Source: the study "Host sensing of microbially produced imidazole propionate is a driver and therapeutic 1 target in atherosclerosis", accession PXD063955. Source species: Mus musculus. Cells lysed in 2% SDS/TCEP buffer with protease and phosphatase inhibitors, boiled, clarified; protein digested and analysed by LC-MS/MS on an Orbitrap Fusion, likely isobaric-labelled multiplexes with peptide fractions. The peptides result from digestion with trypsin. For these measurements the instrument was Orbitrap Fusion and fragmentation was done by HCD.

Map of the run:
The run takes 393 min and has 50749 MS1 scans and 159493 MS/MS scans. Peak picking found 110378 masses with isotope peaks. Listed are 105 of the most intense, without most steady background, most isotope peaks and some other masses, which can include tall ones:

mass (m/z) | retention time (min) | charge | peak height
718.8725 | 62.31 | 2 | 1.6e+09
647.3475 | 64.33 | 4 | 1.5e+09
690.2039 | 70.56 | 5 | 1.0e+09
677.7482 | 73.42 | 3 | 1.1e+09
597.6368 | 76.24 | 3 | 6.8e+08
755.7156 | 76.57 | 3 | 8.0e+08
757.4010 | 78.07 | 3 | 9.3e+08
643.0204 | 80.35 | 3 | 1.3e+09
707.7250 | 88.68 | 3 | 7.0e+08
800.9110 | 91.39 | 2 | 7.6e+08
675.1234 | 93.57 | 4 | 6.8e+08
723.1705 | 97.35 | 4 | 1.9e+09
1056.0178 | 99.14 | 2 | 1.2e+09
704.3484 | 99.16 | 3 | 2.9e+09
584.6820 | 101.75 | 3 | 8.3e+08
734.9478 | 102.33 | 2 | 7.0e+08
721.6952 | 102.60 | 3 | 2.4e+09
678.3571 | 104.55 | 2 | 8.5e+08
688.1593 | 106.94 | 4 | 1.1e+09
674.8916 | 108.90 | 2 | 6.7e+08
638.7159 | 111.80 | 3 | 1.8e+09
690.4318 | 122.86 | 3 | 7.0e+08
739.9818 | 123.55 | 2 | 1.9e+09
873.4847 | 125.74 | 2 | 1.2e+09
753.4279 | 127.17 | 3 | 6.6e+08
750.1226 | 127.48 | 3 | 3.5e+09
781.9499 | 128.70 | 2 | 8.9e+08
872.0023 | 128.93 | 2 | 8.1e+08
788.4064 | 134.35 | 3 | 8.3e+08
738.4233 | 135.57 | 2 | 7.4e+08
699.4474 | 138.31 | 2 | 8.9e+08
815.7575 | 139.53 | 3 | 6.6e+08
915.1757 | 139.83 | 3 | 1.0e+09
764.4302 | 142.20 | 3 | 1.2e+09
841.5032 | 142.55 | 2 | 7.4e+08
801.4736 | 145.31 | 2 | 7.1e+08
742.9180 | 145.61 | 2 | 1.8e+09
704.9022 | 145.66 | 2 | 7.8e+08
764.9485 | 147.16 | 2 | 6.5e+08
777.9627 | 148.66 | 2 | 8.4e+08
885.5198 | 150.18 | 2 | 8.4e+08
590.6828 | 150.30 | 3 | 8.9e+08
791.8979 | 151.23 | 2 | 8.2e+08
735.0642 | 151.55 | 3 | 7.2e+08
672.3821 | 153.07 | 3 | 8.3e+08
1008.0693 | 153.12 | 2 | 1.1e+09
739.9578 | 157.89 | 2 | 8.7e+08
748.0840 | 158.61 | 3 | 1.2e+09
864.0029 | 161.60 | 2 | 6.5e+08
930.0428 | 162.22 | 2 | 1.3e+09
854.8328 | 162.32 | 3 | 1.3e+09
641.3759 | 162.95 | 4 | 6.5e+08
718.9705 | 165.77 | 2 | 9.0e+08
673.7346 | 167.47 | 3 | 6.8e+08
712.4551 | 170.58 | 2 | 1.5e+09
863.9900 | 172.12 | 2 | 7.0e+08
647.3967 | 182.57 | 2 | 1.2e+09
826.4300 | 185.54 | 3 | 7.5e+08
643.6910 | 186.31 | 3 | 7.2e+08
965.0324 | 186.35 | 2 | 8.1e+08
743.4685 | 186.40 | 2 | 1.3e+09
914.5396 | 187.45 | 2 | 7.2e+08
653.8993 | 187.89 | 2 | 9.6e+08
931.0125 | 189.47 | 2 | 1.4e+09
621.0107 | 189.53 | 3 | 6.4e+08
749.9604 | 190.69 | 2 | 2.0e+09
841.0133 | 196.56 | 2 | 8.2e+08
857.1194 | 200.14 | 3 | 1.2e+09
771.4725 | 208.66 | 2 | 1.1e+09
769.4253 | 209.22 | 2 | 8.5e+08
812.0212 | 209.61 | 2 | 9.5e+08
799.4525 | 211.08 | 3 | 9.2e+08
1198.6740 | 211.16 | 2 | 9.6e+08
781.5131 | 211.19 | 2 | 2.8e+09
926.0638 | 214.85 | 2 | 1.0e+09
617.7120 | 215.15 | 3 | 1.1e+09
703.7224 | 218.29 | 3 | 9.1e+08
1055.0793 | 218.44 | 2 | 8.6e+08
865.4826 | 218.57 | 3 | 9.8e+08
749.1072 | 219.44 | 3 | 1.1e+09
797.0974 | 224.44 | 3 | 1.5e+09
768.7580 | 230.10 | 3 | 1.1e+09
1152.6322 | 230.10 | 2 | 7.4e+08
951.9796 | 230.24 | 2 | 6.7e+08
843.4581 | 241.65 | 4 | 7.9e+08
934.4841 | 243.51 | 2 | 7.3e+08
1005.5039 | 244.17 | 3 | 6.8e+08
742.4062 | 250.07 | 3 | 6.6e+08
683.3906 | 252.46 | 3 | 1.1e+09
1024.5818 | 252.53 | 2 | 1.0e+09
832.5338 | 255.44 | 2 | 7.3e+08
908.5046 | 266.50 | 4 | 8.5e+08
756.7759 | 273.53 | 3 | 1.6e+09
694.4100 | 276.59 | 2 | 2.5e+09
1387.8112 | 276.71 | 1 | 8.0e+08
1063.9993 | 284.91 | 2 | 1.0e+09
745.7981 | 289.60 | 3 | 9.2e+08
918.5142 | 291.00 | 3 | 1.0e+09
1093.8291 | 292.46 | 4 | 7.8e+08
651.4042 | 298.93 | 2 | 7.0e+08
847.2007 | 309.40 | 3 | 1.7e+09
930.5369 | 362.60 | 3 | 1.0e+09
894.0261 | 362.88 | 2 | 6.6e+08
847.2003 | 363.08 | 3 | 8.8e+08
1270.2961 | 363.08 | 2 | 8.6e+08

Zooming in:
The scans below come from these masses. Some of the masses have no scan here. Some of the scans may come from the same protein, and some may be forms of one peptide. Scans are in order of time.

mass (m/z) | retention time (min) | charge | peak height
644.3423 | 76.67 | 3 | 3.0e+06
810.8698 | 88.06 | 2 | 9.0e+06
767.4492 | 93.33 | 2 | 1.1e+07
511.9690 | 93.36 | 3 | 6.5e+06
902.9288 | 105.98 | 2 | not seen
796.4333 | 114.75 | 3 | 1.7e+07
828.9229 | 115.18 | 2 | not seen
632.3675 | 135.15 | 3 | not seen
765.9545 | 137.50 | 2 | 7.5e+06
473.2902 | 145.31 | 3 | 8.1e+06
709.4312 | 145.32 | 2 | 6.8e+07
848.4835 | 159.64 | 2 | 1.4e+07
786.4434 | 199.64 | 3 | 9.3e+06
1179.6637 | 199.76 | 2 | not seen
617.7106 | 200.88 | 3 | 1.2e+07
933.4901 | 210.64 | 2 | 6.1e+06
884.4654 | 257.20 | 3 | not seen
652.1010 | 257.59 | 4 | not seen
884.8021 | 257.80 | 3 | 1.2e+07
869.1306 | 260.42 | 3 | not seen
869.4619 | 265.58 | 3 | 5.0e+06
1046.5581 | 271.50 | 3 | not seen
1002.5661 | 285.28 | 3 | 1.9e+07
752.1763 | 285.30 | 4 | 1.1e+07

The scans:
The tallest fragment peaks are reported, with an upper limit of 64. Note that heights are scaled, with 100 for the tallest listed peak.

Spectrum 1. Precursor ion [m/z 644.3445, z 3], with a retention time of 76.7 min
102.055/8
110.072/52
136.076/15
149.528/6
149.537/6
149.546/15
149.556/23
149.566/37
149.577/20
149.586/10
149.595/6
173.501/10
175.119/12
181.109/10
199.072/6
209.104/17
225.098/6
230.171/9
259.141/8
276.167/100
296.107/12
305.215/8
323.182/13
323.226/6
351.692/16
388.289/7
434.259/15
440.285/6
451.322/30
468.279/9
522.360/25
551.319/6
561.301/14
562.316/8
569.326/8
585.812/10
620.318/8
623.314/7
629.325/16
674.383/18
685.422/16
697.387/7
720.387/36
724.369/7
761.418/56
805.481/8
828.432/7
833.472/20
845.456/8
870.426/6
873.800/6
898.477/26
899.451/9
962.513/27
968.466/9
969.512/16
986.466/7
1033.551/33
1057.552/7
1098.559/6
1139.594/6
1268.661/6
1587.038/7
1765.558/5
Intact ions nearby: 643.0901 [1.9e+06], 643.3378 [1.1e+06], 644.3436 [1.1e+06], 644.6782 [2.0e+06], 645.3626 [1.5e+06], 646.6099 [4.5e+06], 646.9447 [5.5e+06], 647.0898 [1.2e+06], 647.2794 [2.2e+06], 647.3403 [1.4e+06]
Likeliest peptide: (+304.21)-EQTGLEAHSLGLDTR
How sure: 0.99
Alternatives: n/a
From: Lanosterol synthase (Lss, Q8BLN5)
Fragment assignments:
y2: 276.167
y7: 761.418
imm. H: 110.072
b4: 720.387
b7: 1033.551
b6: 962.513
y8: 898.477
b5: 833.472
y6: 674.383
internal AH: 209.104
y9: 969.512
b9 2+: 629.325
b1: 434.259
y5: 561.301
y1: 175.119
internal AH-CO: 181.109
b8 2+: 585.812
b9-H2O 2+: 620.318
b2: 562.316
tag ion: 305.215
imm. E: 102.055
a5: 805.481
y2-NH3: 259.141
b13 2+: 828.432
internal HS: 225.098
y10: 1098.559
y12: 1268.661

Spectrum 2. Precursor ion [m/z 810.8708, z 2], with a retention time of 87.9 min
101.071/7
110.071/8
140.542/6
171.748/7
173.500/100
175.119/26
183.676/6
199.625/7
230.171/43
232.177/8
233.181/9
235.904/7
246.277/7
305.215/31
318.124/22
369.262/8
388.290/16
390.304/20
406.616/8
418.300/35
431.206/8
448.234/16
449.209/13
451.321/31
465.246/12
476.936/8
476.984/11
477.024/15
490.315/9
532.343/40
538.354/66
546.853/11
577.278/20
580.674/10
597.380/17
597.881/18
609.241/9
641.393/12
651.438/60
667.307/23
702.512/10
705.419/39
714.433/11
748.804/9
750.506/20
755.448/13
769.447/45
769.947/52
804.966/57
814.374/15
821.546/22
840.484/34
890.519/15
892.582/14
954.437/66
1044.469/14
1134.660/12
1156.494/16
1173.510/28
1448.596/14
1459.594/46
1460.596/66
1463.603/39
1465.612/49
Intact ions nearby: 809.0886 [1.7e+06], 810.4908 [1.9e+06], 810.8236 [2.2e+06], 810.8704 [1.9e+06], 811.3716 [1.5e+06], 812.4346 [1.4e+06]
Likeliest peptide: (+304.21)-C(+57.02)SDFTEEIC(+57.02)R
How sure: 0.99
Alternatives: n/a
From: Isocitrate dehydrogenase [NAD] subunit alpha, mitochondrial (Idh3a, Q9D6R2)
Fragment assignments:
y7: 954.437
tag ion: 305.215
b7: 1173.510
y1: 175.119
b3: 667.307
y2-NH3: 318.124
y4: 577.278
y9: 1156.494
y3: 448.234
b4: 814.374
b6: 1044.469
b1: 465.246
y3-NH3: 431.206
Likely interfering peptide: (+304.21)-K(+304.21)QGGITSEQAAVISK(+304.21), charge 3, m/z 810.49; its peaks: y1 451.321, y2 538.354, y3 651.438, y4 750.506, y5 821.546, y6 892.582

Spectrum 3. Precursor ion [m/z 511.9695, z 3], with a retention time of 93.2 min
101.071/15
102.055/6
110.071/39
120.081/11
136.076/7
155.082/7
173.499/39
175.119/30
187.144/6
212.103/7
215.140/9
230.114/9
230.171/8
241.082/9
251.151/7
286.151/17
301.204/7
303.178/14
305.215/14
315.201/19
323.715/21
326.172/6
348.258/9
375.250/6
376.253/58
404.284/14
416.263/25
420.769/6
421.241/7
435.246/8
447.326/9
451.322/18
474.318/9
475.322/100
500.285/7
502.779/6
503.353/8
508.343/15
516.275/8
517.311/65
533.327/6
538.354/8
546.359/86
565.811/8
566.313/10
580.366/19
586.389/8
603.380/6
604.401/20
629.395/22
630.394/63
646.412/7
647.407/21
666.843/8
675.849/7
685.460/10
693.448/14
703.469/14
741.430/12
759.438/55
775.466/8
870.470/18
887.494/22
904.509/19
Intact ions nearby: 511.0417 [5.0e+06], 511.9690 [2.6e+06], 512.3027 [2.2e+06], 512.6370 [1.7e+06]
Likeliest peptide: (+304.21)-AVATQELTLQR
How sure: 0.99
Alternatives: n/a
From: Activator of 90 kDa heat shock protein ATPase homolog 2 (Ahsa2, Q8N9S3)
Fragment assignments:
b2: 475.322
b3: 546.359
y4: 517.311
y5: 630.394
b1: 376.253
y6: 759.438
y1: 175.119
y3: 416.263
b4-H2O: 629.395
y7: 887.494
b4: 647.407
b6: 904.509
y7-NH3: 870.470
y2-NH3: 286.151
imm. Q: 101.071
y2: 303.178
tag ion: 305.215
y6-H2O: 741.430
internal TQ: 230.114
internal LT: 215.140
a2: 447.326
a1: 348.258
y7-H2O 2+: 435.246
b5: 775.466
internal TQ-H2O: 212.103
y4-NH3: 500.285
internal LT-CO: 187.144
imm. E: 102.055

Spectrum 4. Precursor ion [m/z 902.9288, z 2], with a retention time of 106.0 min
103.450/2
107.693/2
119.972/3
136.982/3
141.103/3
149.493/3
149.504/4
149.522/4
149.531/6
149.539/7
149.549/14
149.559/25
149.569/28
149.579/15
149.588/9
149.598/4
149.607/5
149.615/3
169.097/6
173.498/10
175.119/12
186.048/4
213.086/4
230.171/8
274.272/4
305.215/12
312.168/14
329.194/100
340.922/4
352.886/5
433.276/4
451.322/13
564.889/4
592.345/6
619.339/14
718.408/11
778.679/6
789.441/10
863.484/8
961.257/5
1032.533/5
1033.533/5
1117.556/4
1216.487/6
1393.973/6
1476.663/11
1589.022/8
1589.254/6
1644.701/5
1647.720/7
Likeliest peptide: (+304.21)-WTYYQAEDDPGR
How sure: 0.90
Alternatives: n/a
From: Lanosterol synthase (Lss, Q8BLN5)
Fragment assignments:
y3: 329.194
y3-NH3: 312.168
y1: 175.119
tag ion: 305.215
b9: 1476.663
b2: 592.345
b6: 1117.556

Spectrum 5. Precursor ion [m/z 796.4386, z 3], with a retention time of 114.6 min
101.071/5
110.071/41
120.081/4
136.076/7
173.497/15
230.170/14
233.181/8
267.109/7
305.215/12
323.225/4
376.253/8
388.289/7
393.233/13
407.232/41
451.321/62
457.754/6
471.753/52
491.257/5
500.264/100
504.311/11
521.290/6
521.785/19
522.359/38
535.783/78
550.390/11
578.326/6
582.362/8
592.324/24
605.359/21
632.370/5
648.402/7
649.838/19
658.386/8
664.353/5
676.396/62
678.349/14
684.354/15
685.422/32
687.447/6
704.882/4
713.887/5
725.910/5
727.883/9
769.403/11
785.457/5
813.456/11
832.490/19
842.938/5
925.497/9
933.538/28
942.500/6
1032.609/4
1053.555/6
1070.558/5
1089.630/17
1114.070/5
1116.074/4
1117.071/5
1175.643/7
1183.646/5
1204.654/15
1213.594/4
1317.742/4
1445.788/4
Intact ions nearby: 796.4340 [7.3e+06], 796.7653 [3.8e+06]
Likeliest peptide: (+304.21)-AQTAHEGALN(+0.98)GVTFYAK(+304.21)
How sure: 0.90
Alternatives: n/a
From: Lanosterol synthase (Lss, Q8BLN5)
Fragment assignments:
b7 2+: 500.264
b8 2+: 535.783
y1: 451.321
b4: 676.396
b6 2+: 471.753
imm. H: 110.071
b5 2+: 407.232
y2: 522.359
y3: 685.422
y5: 933.538
b9 2+: 592.324
b3: 605.359
b10 2+: 649.838
y4: 832.490
y7: 1089.630
y8: 1204.654
b11 2+: 678.349
tag ion: 305.215
b5: 813.456
b13-H2O 2+: 769.403
b2: 504.311
b12 2+: 727.883
b4-H2O: 658.386
b1: 376.253
a4: 648.402
internal HE: 267.109
imm. Y: 136.076
b6: 942.500
imm. Q: 101.071
b8: 1070.558
a5: 785.457
b9: 1183.646
b7-H2O 2+: 491.257
b14-H2O 2+: 842.938
imm. F: 120.081
y6: 1032.609
y9: 1317.742
y11: 1445.788

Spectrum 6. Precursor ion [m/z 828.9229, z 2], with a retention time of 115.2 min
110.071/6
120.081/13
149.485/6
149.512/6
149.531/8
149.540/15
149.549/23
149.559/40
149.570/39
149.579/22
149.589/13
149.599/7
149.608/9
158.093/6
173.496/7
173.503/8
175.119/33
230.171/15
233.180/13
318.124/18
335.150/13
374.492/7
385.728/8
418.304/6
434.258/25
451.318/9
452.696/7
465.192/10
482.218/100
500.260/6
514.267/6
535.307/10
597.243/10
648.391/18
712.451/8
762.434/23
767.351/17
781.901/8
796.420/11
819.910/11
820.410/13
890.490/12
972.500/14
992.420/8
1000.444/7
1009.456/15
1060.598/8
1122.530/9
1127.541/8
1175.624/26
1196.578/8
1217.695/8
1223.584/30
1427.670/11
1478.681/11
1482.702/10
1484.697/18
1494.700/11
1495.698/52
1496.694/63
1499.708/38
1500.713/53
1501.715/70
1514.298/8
Likeliest peptide: (+304.21)-ETLNQGLDFC(+57.02)R
How sure: 0.99
Alternatives: n/a
From: Lanosterol synthase (Lss, Q8BLN5)
Fragment assignments:
y3: 482.218
y1: 175.119
y10: 1223.584
b8: 1175.624
b1: 434.258
b4: 762.434
b3: 648.391
y2-NH3: 318.124
y6: 767.351
y8: 1009.456
imm. F: 120.081
y2: 335.150
parent-NH3 2+: 820.410
b5: 890.490
parent-H2O 2+: 819.910
y4: 597.243
y3-NH3: 465.192
b2: 535.307
y9: 1122.530
y8-NH3: 992.420
b7: 1060.598
y1-NH3: 158.093

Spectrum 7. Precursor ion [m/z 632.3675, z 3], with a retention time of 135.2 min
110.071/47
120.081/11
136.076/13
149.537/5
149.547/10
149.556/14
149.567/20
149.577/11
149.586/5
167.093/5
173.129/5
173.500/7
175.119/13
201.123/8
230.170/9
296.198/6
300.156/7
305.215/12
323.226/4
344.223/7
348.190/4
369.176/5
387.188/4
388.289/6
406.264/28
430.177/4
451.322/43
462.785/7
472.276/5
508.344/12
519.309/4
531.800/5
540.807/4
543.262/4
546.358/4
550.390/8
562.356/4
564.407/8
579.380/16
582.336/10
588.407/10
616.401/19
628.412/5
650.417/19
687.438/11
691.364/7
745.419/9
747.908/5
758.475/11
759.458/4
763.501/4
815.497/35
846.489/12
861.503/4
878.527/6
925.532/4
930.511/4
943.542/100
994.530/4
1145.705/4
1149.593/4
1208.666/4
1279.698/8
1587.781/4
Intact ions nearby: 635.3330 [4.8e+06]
Likeliest peptide: (+304.21)-TPIAAGHPSMNLLLR
How sure: 0.99
Alternatives: n/a
From: Isocitrate dehydrogenase [NAD] subunit alpha, mitochondrial (Idh3a, Q9D6R2)
Fragment assignments:
y8: 943.542
imm. H: 110.071
b6: 815.497
b1: 406.264
b3: 616.401
y1: 175.119
tag ion: 305.215
y7: 846.489
b5: 758.475
b4: 687.438
a3: 588.407
y14 2+: 745.419
y12: 1279.698
b11 2+: 691.364
y5: 628.412
y8 2+: 472.276
y9-H2O 2+: 531.800
b12 2+: 747.908
y8-H2O: 925.532
y9 2+: 540.807
y6: 759.458
y11: 1208.666
internal PSMN: 430.177
internal PSMNL: 543.262

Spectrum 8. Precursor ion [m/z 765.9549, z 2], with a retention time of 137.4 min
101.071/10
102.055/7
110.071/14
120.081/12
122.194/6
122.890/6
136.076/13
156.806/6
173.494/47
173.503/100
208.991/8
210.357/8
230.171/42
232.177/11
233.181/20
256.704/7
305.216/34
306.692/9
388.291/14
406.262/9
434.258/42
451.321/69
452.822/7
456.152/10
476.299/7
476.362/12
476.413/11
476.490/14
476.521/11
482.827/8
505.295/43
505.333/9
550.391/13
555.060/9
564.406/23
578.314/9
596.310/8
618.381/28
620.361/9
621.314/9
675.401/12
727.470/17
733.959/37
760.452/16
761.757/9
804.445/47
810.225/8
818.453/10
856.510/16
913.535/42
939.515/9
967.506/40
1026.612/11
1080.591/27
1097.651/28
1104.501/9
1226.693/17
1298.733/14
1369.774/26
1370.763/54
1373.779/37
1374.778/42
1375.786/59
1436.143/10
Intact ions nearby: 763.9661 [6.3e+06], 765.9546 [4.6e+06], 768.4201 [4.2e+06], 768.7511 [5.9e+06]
Likeliest peptide: (+304.21)-EALGEYLK(+304.21)
How sure: 0.99
Alternatives: n/a
From: Activator of 90 kDa heat shock protein ATPase homolog 2 (Ahsa2, Q8N9S3)
Fragment assignments:
y1: 451.321
b5: 804.445
b2: 505.295
y5: 913.535
b1: 434.258
b6: 967.506
tag ion: 305.216
b3: 618.381
y7: 1097.651
b7: 1080.591
y2: 564.406
y3: 727.470
y4: 856.510
imm. Y: 136.076
b4: 675.401
y6: 1026.612
a6: 939.515
a1: 406.262
imm. E: 102.055

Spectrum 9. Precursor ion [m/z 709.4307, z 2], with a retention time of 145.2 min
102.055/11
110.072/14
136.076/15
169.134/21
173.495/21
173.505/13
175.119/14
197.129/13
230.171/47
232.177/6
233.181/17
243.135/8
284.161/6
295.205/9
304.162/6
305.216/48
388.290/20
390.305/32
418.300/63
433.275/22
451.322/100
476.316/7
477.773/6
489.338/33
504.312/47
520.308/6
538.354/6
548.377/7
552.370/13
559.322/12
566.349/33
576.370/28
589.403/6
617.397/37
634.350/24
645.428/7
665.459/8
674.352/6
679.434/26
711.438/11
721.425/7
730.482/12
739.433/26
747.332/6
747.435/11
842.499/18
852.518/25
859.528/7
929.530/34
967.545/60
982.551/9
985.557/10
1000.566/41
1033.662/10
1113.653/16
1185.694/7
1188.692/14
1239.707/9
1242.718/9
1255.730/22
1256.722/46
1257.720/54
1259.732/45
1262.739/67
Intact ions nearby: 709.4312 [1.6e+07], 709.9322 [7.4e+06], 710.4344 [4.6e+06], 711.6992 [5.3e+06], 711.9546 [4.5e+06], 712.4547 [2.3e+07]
Likeliest peptide: (+304.21)-LASYLDK(+304.21)
How sure: 0.99
Alternatives: n/a
From: Keratin, type I cytoskeletal 10 (KRT10, P13645, Homo sapiens) (or a close relative), a common contaminant
Fragment assignments:
y1: 451.322
b1: 418.300
b6: 967.545
tag ion: 305.216
y6: 1000.566
y5: 929.530
y2: 566.349
b2: 489.338
a1: 390.305
b3: 576.370
y3: 679.434
b4: 739.433
b5: 852.518
y4: 842.499
imm. Y: 136.076
a4: 711.438
y6-H2O: 982.551
b4-H2O: 721.425
a3: 548.377

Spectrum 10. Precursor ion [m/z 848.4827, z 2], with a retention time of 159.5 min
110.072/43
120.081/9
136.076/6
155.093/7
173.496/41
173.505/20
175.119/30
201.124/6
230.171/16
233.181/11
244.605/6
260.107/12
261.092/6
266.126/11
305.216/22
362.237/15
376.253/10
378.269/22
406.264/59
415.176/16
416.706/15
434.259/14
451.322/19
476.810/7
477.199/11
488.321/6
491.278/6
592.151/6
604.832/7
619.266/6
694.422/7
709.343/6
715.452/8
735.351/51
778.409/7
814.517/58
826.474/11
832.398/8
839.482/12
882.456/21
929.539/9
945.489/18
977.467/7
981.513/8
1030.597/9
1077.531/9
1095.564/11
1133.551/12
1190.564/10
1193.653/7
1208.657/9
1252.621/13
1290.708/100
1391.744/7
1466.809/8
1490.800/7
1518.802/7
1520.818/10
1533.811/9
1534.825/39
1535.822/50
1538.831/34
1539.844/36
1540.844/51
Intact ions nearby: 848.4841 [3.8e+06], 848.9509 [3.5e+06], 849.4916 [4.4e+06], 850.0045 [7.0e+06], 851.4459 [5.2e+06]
Likeliest peptide: (+304.21)-TPYTDVNIVTIR
How sure: 0.99
Alternatives: n/a
From: Isocitrate dehydrogenase [NAD] subunit alpha, mitochondrial (Idh3a, Q9D6R2)
Fragment assignments:
y11: 1290.708
b1: 406.264
y7: 814.517
y1: 175.119
a1: 378.269
tag ion: 305.216
b5: 882.456
parent-H2O 2+: 839.482
b7: 1095.564
internal PYTD: 477.199
b8: 1208.657
y9: 1030.597
y8: 929.539
y6: 715.452
b6: 981.513
b10-NH3: 1391.744
y10: 1193.653
y4: 488.321
imm. Y: 136.076

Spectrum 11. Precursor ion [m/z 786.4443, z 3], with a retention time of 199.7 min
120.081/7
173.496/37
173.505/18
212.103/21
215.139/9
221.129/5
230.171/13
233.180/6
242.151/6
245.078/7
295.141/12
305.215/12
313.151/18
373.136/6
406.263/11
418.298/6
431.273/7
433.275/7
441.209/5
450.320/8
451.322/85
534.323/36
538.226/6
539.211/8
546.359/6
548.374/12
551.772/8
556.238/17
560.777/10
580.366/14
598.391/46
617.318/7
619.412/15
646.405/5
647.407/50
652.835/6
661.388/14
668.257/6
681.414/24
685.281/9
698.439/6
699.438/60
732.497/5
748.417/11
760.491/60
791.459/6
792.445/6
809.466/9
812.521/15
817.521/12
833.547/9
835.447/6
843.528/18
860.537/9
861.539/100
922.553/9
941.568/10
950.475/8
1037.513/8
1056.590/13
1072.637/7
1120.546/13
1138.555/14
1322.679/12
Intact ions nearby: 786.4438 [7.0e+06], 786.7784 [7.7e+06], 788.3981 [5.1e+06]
Likeliest peptide: (+304.21)-TQILTPNTQDELTFK(+304.21)
How sure: 0.99
Alternatives: n/a
From: N-acetylgalactosamine kinase (Galk2, Q68FH4)
Fragment assignments:
b5: 861.539
y1: 451.322
y3: 699.438
b4: 760.491
b3: 647.407
y2: 598.391
b2: 534.323
internal PN: 212.103
b5-H2O: 843.528
internal TPN: 313.151
internal PNTQD: 556.238
a3: 619.412
y4: 812.521
y6: 1056.590
internal TPN-H2O: 295.141
tag ion: 305.215
b1: 406.263
y5: 941.568
internal PNTQDE: 685.281
a5: 833.547
internal LT: 215.139
imm. F: 120.081
b7: 1072.637
internal DE: 245.078
internal QI: 242.151
internal QDE: 373.136
internal PNTQ: 441.209
a4: 732.497

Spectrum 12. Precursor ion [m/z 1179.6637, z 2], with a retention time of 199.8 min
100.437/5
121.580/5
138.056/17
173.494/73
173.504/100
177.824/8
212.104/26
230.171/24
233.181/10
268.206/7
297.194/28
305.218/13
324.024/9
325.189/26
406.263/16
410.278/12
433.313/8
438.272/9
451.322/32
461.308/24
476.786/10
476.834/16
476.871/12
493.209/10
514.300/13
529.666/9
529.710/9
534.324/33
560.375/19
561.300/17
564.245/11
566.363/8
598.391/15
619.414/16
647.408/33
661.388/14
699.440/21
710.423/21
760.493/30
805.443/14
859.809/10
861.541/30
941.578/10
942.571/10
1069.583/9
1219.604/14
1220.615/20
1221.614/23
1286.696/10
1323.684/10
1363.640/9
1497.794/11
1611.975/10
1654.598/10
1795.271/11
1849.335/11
Likeliest peptide: (+304.21)-TQILTPNTQDELTFK(+304.21) via the M+1 peak
How sure: 0.60
Alternatives: (+304.21)-TQILTPNTQ(+0.98)DELTFK(+304.21) (confidence 0.30); (+304.21)-TQILTPN(+0.98)TQDELTFK(+304.21) (confidence 0.05)
From: N-acetylgalactosamine kinase (Galk2, Q68FH4)
Fragment assignments (best match):
b2: 534.324
b3: 647.408
y1: 451.322
b5: 861.541
b4: 760.493
y3: 699.440
a3: 619.414
b1: 406.263
y2: 598.391
tag ion: 305.218
y1-H2O: 433.313

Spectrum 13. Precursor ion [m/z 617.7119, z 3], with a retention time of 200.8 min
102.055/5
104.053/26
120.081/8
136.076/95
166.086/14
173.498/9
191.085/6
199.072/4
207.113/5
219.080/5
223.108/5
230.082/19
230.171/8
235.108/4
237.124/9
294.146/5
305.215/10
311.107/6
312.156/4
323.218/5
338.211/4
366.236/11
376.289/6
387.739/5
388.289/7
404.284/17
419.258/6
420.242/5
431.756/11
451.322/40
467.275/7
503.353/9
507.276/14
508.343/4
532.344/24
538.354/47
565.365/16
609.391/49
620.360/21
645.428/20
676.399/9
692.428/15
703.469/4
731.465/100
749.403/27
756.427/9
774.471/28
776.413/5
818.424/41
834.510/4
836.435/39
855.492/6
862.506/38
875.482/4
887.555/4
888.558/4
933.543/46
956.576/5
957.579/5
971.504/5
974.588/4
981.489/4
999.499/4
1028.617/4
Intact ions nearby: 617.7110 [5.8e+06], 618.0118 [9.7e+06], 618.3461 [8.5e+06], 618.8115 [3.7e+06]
Likeliest peptide: DNSK(+304.21)LAPALSVK(+304.21)
How sure: 0.25
Alternatives: (+304.21)-NILLSENNVVK(+304.21) (confidence 0.15)
From: Transaldolase (Taldo1, Q93092), if the peptide is right
Fragment assignments (best match):
b6: 933.543
y1: 451.322
b5: 862.506
b2: 230.082
b5 2+: 431.756
tag ion: 305.215
b6 2+: 467.275
a5: 834.510

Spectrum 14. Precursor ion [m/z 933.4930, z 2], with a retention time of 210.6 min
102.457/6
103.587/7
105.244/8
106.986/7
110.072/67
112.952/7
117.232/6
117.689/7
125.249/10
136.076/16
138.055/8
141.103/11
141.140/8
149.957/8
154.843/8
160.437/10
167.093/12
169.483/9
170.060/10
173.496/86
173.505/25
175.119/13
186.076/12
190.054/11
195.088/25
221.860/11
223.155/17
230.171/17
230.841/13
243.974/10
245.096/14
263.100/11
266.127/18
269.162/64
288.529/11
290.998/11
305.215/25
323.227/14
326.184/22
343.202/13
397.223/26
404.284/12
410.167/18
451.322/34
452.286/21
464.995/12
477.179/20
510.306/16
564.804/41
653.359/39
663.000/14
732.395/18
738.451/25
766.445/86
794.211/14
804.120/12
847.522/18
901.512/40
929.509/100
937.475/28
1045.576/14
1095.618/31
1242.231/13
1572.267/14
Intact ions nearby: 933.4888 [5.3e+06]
Likeliest peptide: (+304.21)-FSNLYPDNTLAGHI
How sure: 0.99
Alternatives: n/a
From: Lanosterol synthase (Lss, Q8BLN5)
Fragment assignments:
b5: 929.509
b4: 766.445
imm. H: 110.072
y2: 269.162
a5: 901.512
b3: 653.359
y9: 937.475
y4: 397.223
a4: 738.451
tag ion: 305.215
y3: 326.184
b1: 452.286
internal AGH: 266.127
imm. Y: 136.076
y5: 510.306
internal TLAG: 343.202

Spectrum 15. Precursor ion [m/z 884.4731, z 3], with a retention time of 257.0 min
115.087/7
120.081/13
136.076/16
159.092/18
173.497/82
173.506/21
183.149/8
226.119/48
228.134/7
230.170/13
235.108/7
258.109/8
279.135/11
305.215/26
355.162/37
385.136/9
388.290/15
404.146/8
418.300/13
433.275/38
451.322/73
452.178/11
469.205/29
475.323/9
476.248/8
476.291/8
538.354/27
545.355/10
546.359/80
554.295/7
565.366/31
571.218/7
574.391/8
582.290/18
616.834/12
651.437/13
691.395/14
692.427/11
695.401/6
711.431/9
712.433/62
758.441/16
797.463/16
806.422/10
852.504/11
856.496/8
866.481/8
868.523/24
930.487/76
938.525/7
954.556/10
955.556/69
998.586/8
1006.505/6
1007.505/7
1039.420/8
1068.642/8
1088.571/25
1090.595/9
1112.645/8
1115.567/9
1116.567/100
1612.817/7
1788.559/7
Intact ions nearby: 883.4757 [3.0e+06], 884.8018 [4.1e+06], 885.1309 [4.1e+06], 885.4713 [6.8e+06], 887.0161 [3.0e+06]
Likeliest peptide: (+304.21)-QLPNGDWPQENISGVFNK(+304.21)
How sure: 0.99
Alternatives: n/a
From: Lanosterol synthase (Lss, Q8BLN5)
Fragment assignments:
b2: 546.359
y1: 451.322
y6: 955.556
y3: 712.433
b1: 433.275
internal PQE: 355.162
y2: 565.366
internal PQEN: 469.205
tag ion: 305.215
y5: 868.523
imm. W: 159.092
internal PQENI: 582.290
imm. F: 120.081
y7: 1068.642
y6-NH3: 938.525
y3-NH3: 695.401

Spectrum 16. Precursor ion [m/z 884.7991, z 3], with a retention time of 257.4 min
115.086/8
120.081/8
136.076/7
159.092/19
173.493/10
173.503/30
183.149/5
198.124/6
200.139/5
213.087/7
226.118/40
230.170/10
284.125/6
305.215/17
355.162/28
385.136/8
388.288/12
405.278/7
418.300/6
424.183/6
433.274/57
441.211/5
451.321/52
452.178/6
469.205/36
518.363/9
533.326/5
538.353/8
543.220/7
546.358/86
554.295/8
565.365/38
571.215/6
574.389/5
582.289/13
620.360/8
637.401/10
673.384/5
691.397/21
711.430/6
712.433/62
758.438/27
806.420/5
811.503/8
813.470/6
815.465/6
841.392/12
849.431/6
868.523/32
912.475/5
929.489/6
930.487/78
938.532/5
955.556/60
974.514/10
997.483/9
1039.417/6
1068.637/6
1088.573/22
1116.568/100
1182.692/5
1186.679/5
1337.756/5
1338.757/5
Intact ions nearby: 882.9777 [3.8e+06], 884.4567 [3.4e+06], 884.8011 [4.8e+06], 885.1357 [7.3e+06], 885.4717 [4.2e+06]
Compared with scan 15, the neutral mass is about 0.98 Da heavier. Shared peaks include scan 15's b1, b2, y1, y2, y3, y5, y6 and y7.
Likeliest peptide: (+304.21)-QLPN(+0.98)GDWPQENISGVFNK(+304.21)
How sure: 0.98
Alternatives: n/a
From: Lanosterol synthase (Lss, Q8BLN5)
Fragment assignments:
b7: 1116.568
b2: 546.358
b6: 930.487
y3: 712.433
y6: 955.556
b1: 433.274
y1: 451.321
internal PQ: 226.118
y2: 565.365
internal PQEN: 469.205
y5: 868.523
internal PQE: 355.162
b4: 758.438
a7: 1088.573
imm. W: 159.092
tag ion: 305.215
internal PQENI: 582.289
a2: 518.363
y4: 811.503
internal PN(+0.98)GD: 385.136
imm. F: 120.081
internal PN(+0.98): 213.087
a1: 405.278
y7: 1068.637
b5: 815.465
internal PQ-CO: 198.124
internal PN(+0.98)GDW: 571.215
y6-NH3: 938.532
b6-H2O: 912.475
y8: 1182.692

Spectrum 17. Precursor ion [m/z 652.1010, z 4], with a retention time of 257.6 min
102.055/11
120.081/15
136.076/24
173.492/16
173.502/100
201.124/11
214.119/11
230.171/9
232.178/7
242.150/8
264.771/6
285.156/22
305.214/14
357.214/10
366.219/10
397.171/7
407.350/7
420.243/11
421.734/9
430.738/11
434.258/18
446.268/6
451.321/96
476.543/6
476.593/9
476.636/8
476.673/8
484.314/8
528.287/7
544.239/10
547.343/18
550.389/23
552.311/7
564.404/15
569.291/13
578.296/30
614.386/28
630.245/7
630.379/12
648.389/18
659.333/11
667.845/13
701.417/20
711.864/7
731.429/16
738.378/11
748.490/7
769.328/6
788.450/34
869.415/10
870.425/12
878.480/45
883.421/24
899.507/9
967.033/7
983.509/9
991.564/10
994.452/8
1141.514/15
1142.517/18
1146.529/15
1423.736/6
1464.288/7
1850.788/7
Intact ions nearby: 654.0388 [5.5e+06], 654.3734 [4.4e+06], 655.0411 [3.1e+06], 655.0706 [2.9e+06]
Likeliest peptide: (+304.21)-ELTTEIDNNIEQISSYK(+304.21)
How sure: 0.99
Alternatives: n/a
From: Keratin, type I cytoskeletal 10 (KRT10, P13645, Homo sapiens) (or a close relative), a common contaminant
Fragment assignments:
y1: 451.321
b5: 878.480
y4: 788.450
y2: 614.386
imm. Y: 136.076
y3: 701.417
b2: 547.343
b1: 434.258
b3: 648.389
b4-H2O: 731.429
tag ion: 305.214
b3-H2O: 630.379
imm. E: 102.055
b6: 991.564

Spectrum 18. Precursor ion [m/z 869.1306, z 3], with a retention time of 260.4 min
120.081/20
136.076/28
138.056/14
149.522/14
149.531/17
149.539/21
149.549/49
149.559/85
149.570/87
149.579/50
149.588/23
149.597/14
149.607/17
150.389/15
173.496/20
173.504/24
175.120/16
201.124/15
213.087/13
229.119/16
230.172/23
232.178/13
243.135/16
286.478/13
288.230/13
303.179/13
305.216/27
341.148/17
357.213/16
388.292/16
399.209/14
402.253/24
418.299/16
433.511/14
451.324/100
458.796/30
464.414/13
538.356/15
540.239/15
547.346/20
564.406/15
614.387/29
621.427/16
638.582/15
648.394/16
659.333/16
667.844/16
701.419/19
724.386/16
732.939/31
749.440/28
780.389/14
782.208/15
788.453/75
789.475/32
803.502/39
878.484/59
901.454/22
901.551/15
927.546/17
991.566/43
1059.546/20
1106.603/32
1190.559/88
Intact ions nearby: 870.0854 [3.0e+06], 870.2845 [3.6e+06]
Same neutral mass as scan 17, at another charge, but 3 min later. Shared peaks include scan 17's b2, b3, b5, b6, y1, y2, y3 and y4.
Likeliest peptide: (+304.21)-ELTTEIDNNIEQISSYK(+304.21)
How sure: 0.98
Alternatives: n/a
From: Keratin, type I cytoskeletal 10 (KRT10, P13645, Homo sapiens) (or a close relative), a common contaminant
Fragment assignments:
y1: 451.324
y4: 788.453
b5: 878.484
b6: 991.566
b7: 1106.603
y2: 614.387
imm. Y: 136.076
b4: 749.440
tag ion: 305.216
b2: 547.346
y3: 701.419
b3: 648.394

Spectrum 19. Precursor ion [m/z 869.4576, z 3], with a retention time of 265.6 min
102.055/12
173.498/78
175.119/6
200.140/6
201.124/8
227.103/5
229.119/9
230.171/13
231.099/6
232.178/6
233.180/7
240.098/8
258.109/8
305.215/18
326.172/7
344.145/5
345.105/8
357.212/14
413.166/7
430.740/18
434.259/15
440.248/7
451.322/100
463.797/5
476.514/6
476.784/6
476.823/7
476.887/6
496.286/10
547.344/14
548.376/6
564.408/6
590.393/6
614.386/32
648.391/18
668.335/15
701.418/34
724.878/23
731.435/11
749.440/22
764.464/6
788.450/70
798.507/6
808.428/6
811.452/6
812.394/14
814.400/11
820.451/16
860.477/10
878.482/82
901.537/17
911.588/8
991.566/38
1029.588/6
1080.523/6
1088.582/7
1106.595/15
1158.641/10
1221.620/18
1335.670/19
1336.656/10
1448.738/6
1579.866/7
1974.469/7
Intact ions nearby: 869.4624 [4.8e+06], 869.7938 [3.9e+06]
Against scan 17, this peptide measures about 0.98 Da heavier. The peaks in common include that scan's b2, b3, b5, b6, y1, y2, y3 and y4.
Likeliest peptide: (+304.21)-ELTTEIDN(+0.98)NIEQISSYK(+304.21)
How sure: 0.90
Alternatives: (+304.21)-ELTTEIDNN(+0.98)IEQISSYK(+304.21) (confidence 0.10)
From: Keratin, type I cytoskeletal 10 (KRT10, P13645, Homo sapiens) (or a close relative), a common contaminant
Fragment assignments (best match):
y1: 451.322
b5: 878.482
y4: 788.450
b6: 991.566
y3: 701.418
y2: 614.386
b4: 749.440
b9: 1335.670
b3: 648.391
b8: 1221.620
tag ion: 305.215
y5: 901.537
b1: 434.259
b7: 1106.595
b2: 547.344
imm. E: 102.055
b4-H2O: 731.435
y7: 1158.641
b5-H2O: 860.477
internal ID: 229.119
internal EQ: 258.109
internal IS: 201.124
internal DN(+0.98)N: 345.105
internal EQ-H2O: 240.098
b7-H2O: 1088.582
y6: 1029.588
internal TE: 231.099
b10: 1448.738
internal IDN(+0.98): 344.145

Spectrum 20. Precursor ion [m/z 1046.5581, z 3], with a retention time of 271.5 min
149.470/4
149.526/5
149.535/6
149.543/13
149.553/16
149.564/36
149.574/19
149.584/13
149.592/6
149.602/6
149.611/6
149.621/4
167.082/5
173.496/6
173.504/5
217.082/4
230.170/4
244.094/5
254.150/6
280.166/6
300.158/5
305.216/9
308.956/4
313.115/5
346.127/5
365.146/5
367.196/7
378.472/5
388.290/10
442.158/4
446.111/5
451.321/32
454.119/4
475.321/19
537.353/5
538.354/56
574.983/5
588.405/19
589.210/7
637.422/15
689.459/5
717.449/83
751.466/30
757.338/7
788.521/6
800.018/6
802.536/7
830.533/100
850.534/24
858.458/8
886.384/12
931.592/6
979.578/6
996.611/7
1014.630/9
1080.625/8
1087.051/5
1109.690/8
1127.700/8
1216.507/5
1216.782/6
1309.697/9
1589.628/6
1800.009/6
Likeliest peptide: (+304.21)-GLIEIPSLSEENEINDTEVNVSK(+304.21)
How sure: 0.99
Alternatives: n/a
From: Activator of 90 kDa heat shock protein ATPase homolog 2 (Ahsa2, Q8N9S3)
Fragment assignments:
b5: 830.533
b4: 717.449
y2: 538.354
y1: 451.321
y4: 751.466
y5: 850.534
b2: 475.321
b3: 588.405
y3: 637.422
tag ion: 305.216
y9: 1309.697
b8-H2O: 1109.690
b8: 1127.700
y7: 1080.625
a5: 802.536
b7-H2O: 996.611
y6: 979.578
a4: 689.459
internal EN: 244.094
internal SEE: 346.127
internal SE: 217.082

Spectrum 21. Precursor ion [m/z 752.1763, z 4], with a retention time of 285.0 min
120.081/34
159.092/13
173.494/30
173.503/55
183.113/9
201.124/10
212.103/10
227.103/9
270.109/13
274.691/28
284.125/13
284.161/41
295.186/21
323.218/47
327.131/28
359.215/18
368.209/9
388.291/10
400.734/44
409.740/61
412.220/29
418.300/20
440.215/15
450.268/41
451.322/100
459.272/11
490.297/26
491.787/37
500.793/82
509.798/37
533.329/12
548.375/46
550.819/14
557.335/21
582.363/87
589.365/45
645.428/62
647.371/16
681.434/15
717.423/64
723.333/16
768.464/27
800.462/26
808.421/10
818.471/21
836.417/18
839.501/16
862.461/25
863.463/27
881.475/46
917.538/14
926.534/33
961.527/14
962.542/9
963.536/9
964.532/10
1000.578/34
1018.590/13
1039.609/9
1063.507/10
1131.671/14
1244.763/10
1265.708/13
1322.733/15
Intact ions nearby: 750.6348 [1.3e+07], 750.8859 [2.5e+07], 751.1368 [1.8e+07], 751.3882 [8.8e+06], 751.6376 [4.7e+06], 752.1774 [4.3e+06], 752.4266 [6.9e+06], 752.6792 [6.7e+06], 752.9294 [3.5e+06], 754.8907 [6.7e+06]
Likeliest peptide: (+304.21)-AGGVQTVTLIPGDGIGPEISASVMK(+304.21)
How sure: 0.99
Alternatives: n/a
From: Isocitrate dehydrogenase [NAD] subunit alpha, mitochondrial (Idh3a, Q9D6R2)
Fragment assignments:
y1: 451.322
y2: 582.363
b5: 717.423
y15 2+: 881.475
b4: 589.365
b8-H2O: 1000.578
y6: 926.534
internal PGDG: 327.131
y4: 768.464
b6-H2O: 800.462
b3: 490.297
b6: 818.471
y5: 839.501
internal PGDGI: 440.215
y3: 681.434
y10: 1322.733
b7: 917.538
b9: 1131.671
b8: 1018.590
y9: 1265.708
internal GPE: 284.125
internal PGD: 270.109
b10: 1244.763
y7: 1039.609

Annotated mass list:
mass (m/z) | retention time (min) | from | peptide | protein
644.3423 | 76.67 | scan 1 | (+304.21)-EQTGLEAHSLGLDTR | Lss
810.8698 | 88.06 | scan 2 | (+304.21)-C(+57.02)SDFTEEIC(+57.02)R | Idh3a
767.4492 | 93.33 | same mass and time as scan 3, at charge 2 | (+304.21)-AVATQELTLQR | Ahsa2
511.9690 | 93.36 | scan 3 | (+304.21)-AVATQELTLQR | Ahsa2
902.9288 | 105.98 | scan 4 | (+304.21)-WTYYQAEDDPGR | Lss
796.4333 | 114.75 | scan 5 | (+304.21)-AQTAHEGALN(+0.98)GVTFYAK(+304.21) | Lss
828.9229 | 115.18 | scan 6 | (+304.21)-ETLNQGLDFC(+57.02)R | Lss
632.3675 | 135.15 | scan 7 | (+304.21)-TPIAAGHPSMNLLLR | Idh3a
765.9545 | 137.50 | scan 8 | (+304.21)-EALGEYLK(+304.21) | Ahsa2
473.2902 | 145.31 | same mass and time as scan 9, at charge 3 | (+304.21)-LASYLDK(+304.21) | KRT10 of Homo sapiens (or a close relative), a contaminant
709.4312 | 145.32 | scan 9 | (+304.21)-LASYLDK(+304.21) | KRT10 of Homo sapiens (or a close relative), a contaminant
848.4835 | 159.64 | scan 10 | (+304.21)-TPYTDVNIVTIR | Idh3a
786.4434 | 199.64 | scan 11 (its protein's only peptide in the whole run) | (+304.21)-TQILTPNTQDELTFK(+304.21) | Galk2 (rests on one peptide)
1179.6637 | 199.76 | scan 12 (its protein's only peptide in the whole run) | (+304.21)-TQILTPNTQDELTFK(+304.21) via the M+1 peak (uncertain) | Galk2 (rests on one peptide)
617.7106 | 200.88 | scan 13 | DNSK(+304.21)LAPALSVK(+304.21) (only a guess) | Taldo1, if the peptide is right
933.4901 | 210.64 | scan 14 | (+304.21)-FSNLYPDNTLAGHI | Lss
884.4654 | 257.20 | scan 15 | (+304.21)-QLPNGDWPQENISGVFNK(+304.21) | Lss
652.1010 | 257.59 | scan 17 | (+304.21)-ELTTEIDNNIEQISSYK(+304.21) | KRT10 of Homo sapiens (or a close relative), a contaminant
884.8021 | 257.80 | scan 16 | (+304.21)-QLPN(+0.98)GDWPQENISGVFNK(+304.21) | Lss
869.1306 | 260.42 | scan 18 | (+304.21)-ELTTEIDNNIEQISSYK(+304.21) | KRT10 of Homo sapiens (or a close relative), a contaminant
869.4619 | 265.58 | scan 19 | (+304.21)-ELTTEIDN(+0.98)NIEQISSYK(+304.21) (site uncertain) | KRT10 of Homo sapiens (or a close relative), a contaminant
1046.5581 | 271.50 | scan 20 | (+304.21)-GLIEIPSLSEENEINDTEVNVSK(+304.21) | Ahsa2
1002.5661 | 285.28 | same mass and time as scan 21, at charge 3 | (+304.21)-AGGVQTVTLIPGDGIGPEISASVMK(+304.21) | Idh3a
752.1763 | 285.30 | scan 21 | (+304.21)-AGGVQTVTLIPGDGIGPEISASVMK(+304.21) | Idh3a

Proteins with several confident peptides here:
- Scans 1, 4, 5, 6, 14, 15 and 16: 6 peptides of Lanosterol synthase (Lss, Q8BLN5). These scans cover residues 36-62, 71-87, 559-569, 682-699 and 720-733 of its 733 residues.
- Scans 2, 7, 10 and 21: 4 peptides of Isocitrate dehydrogenase [NAD] subunit alpha, mitochondrial (Idh3a, Q9D6R2). These scans cover residues 28-52, 101-115, 135-146 and 351-360 of its 366 residues.
- Scans 3, 8 and 20: 3 peptides of Activator of 90 kDa heat shock protein ATPase homolog 2 (Ahsa2, Q8N9S3). These scans cover residues 102-124, 146-153 and 169-179 of its 331 residues.
- Scans 9, 17, 18 and 19: 2 peptides of Keratin, type I cytoskeletal 10 (KRT10, P13645, Homo sapiens), a common contaminant. These scans cover residues 157-163 and 346-362 of its 584 residues. 1 of the peptides could also come from a close relative.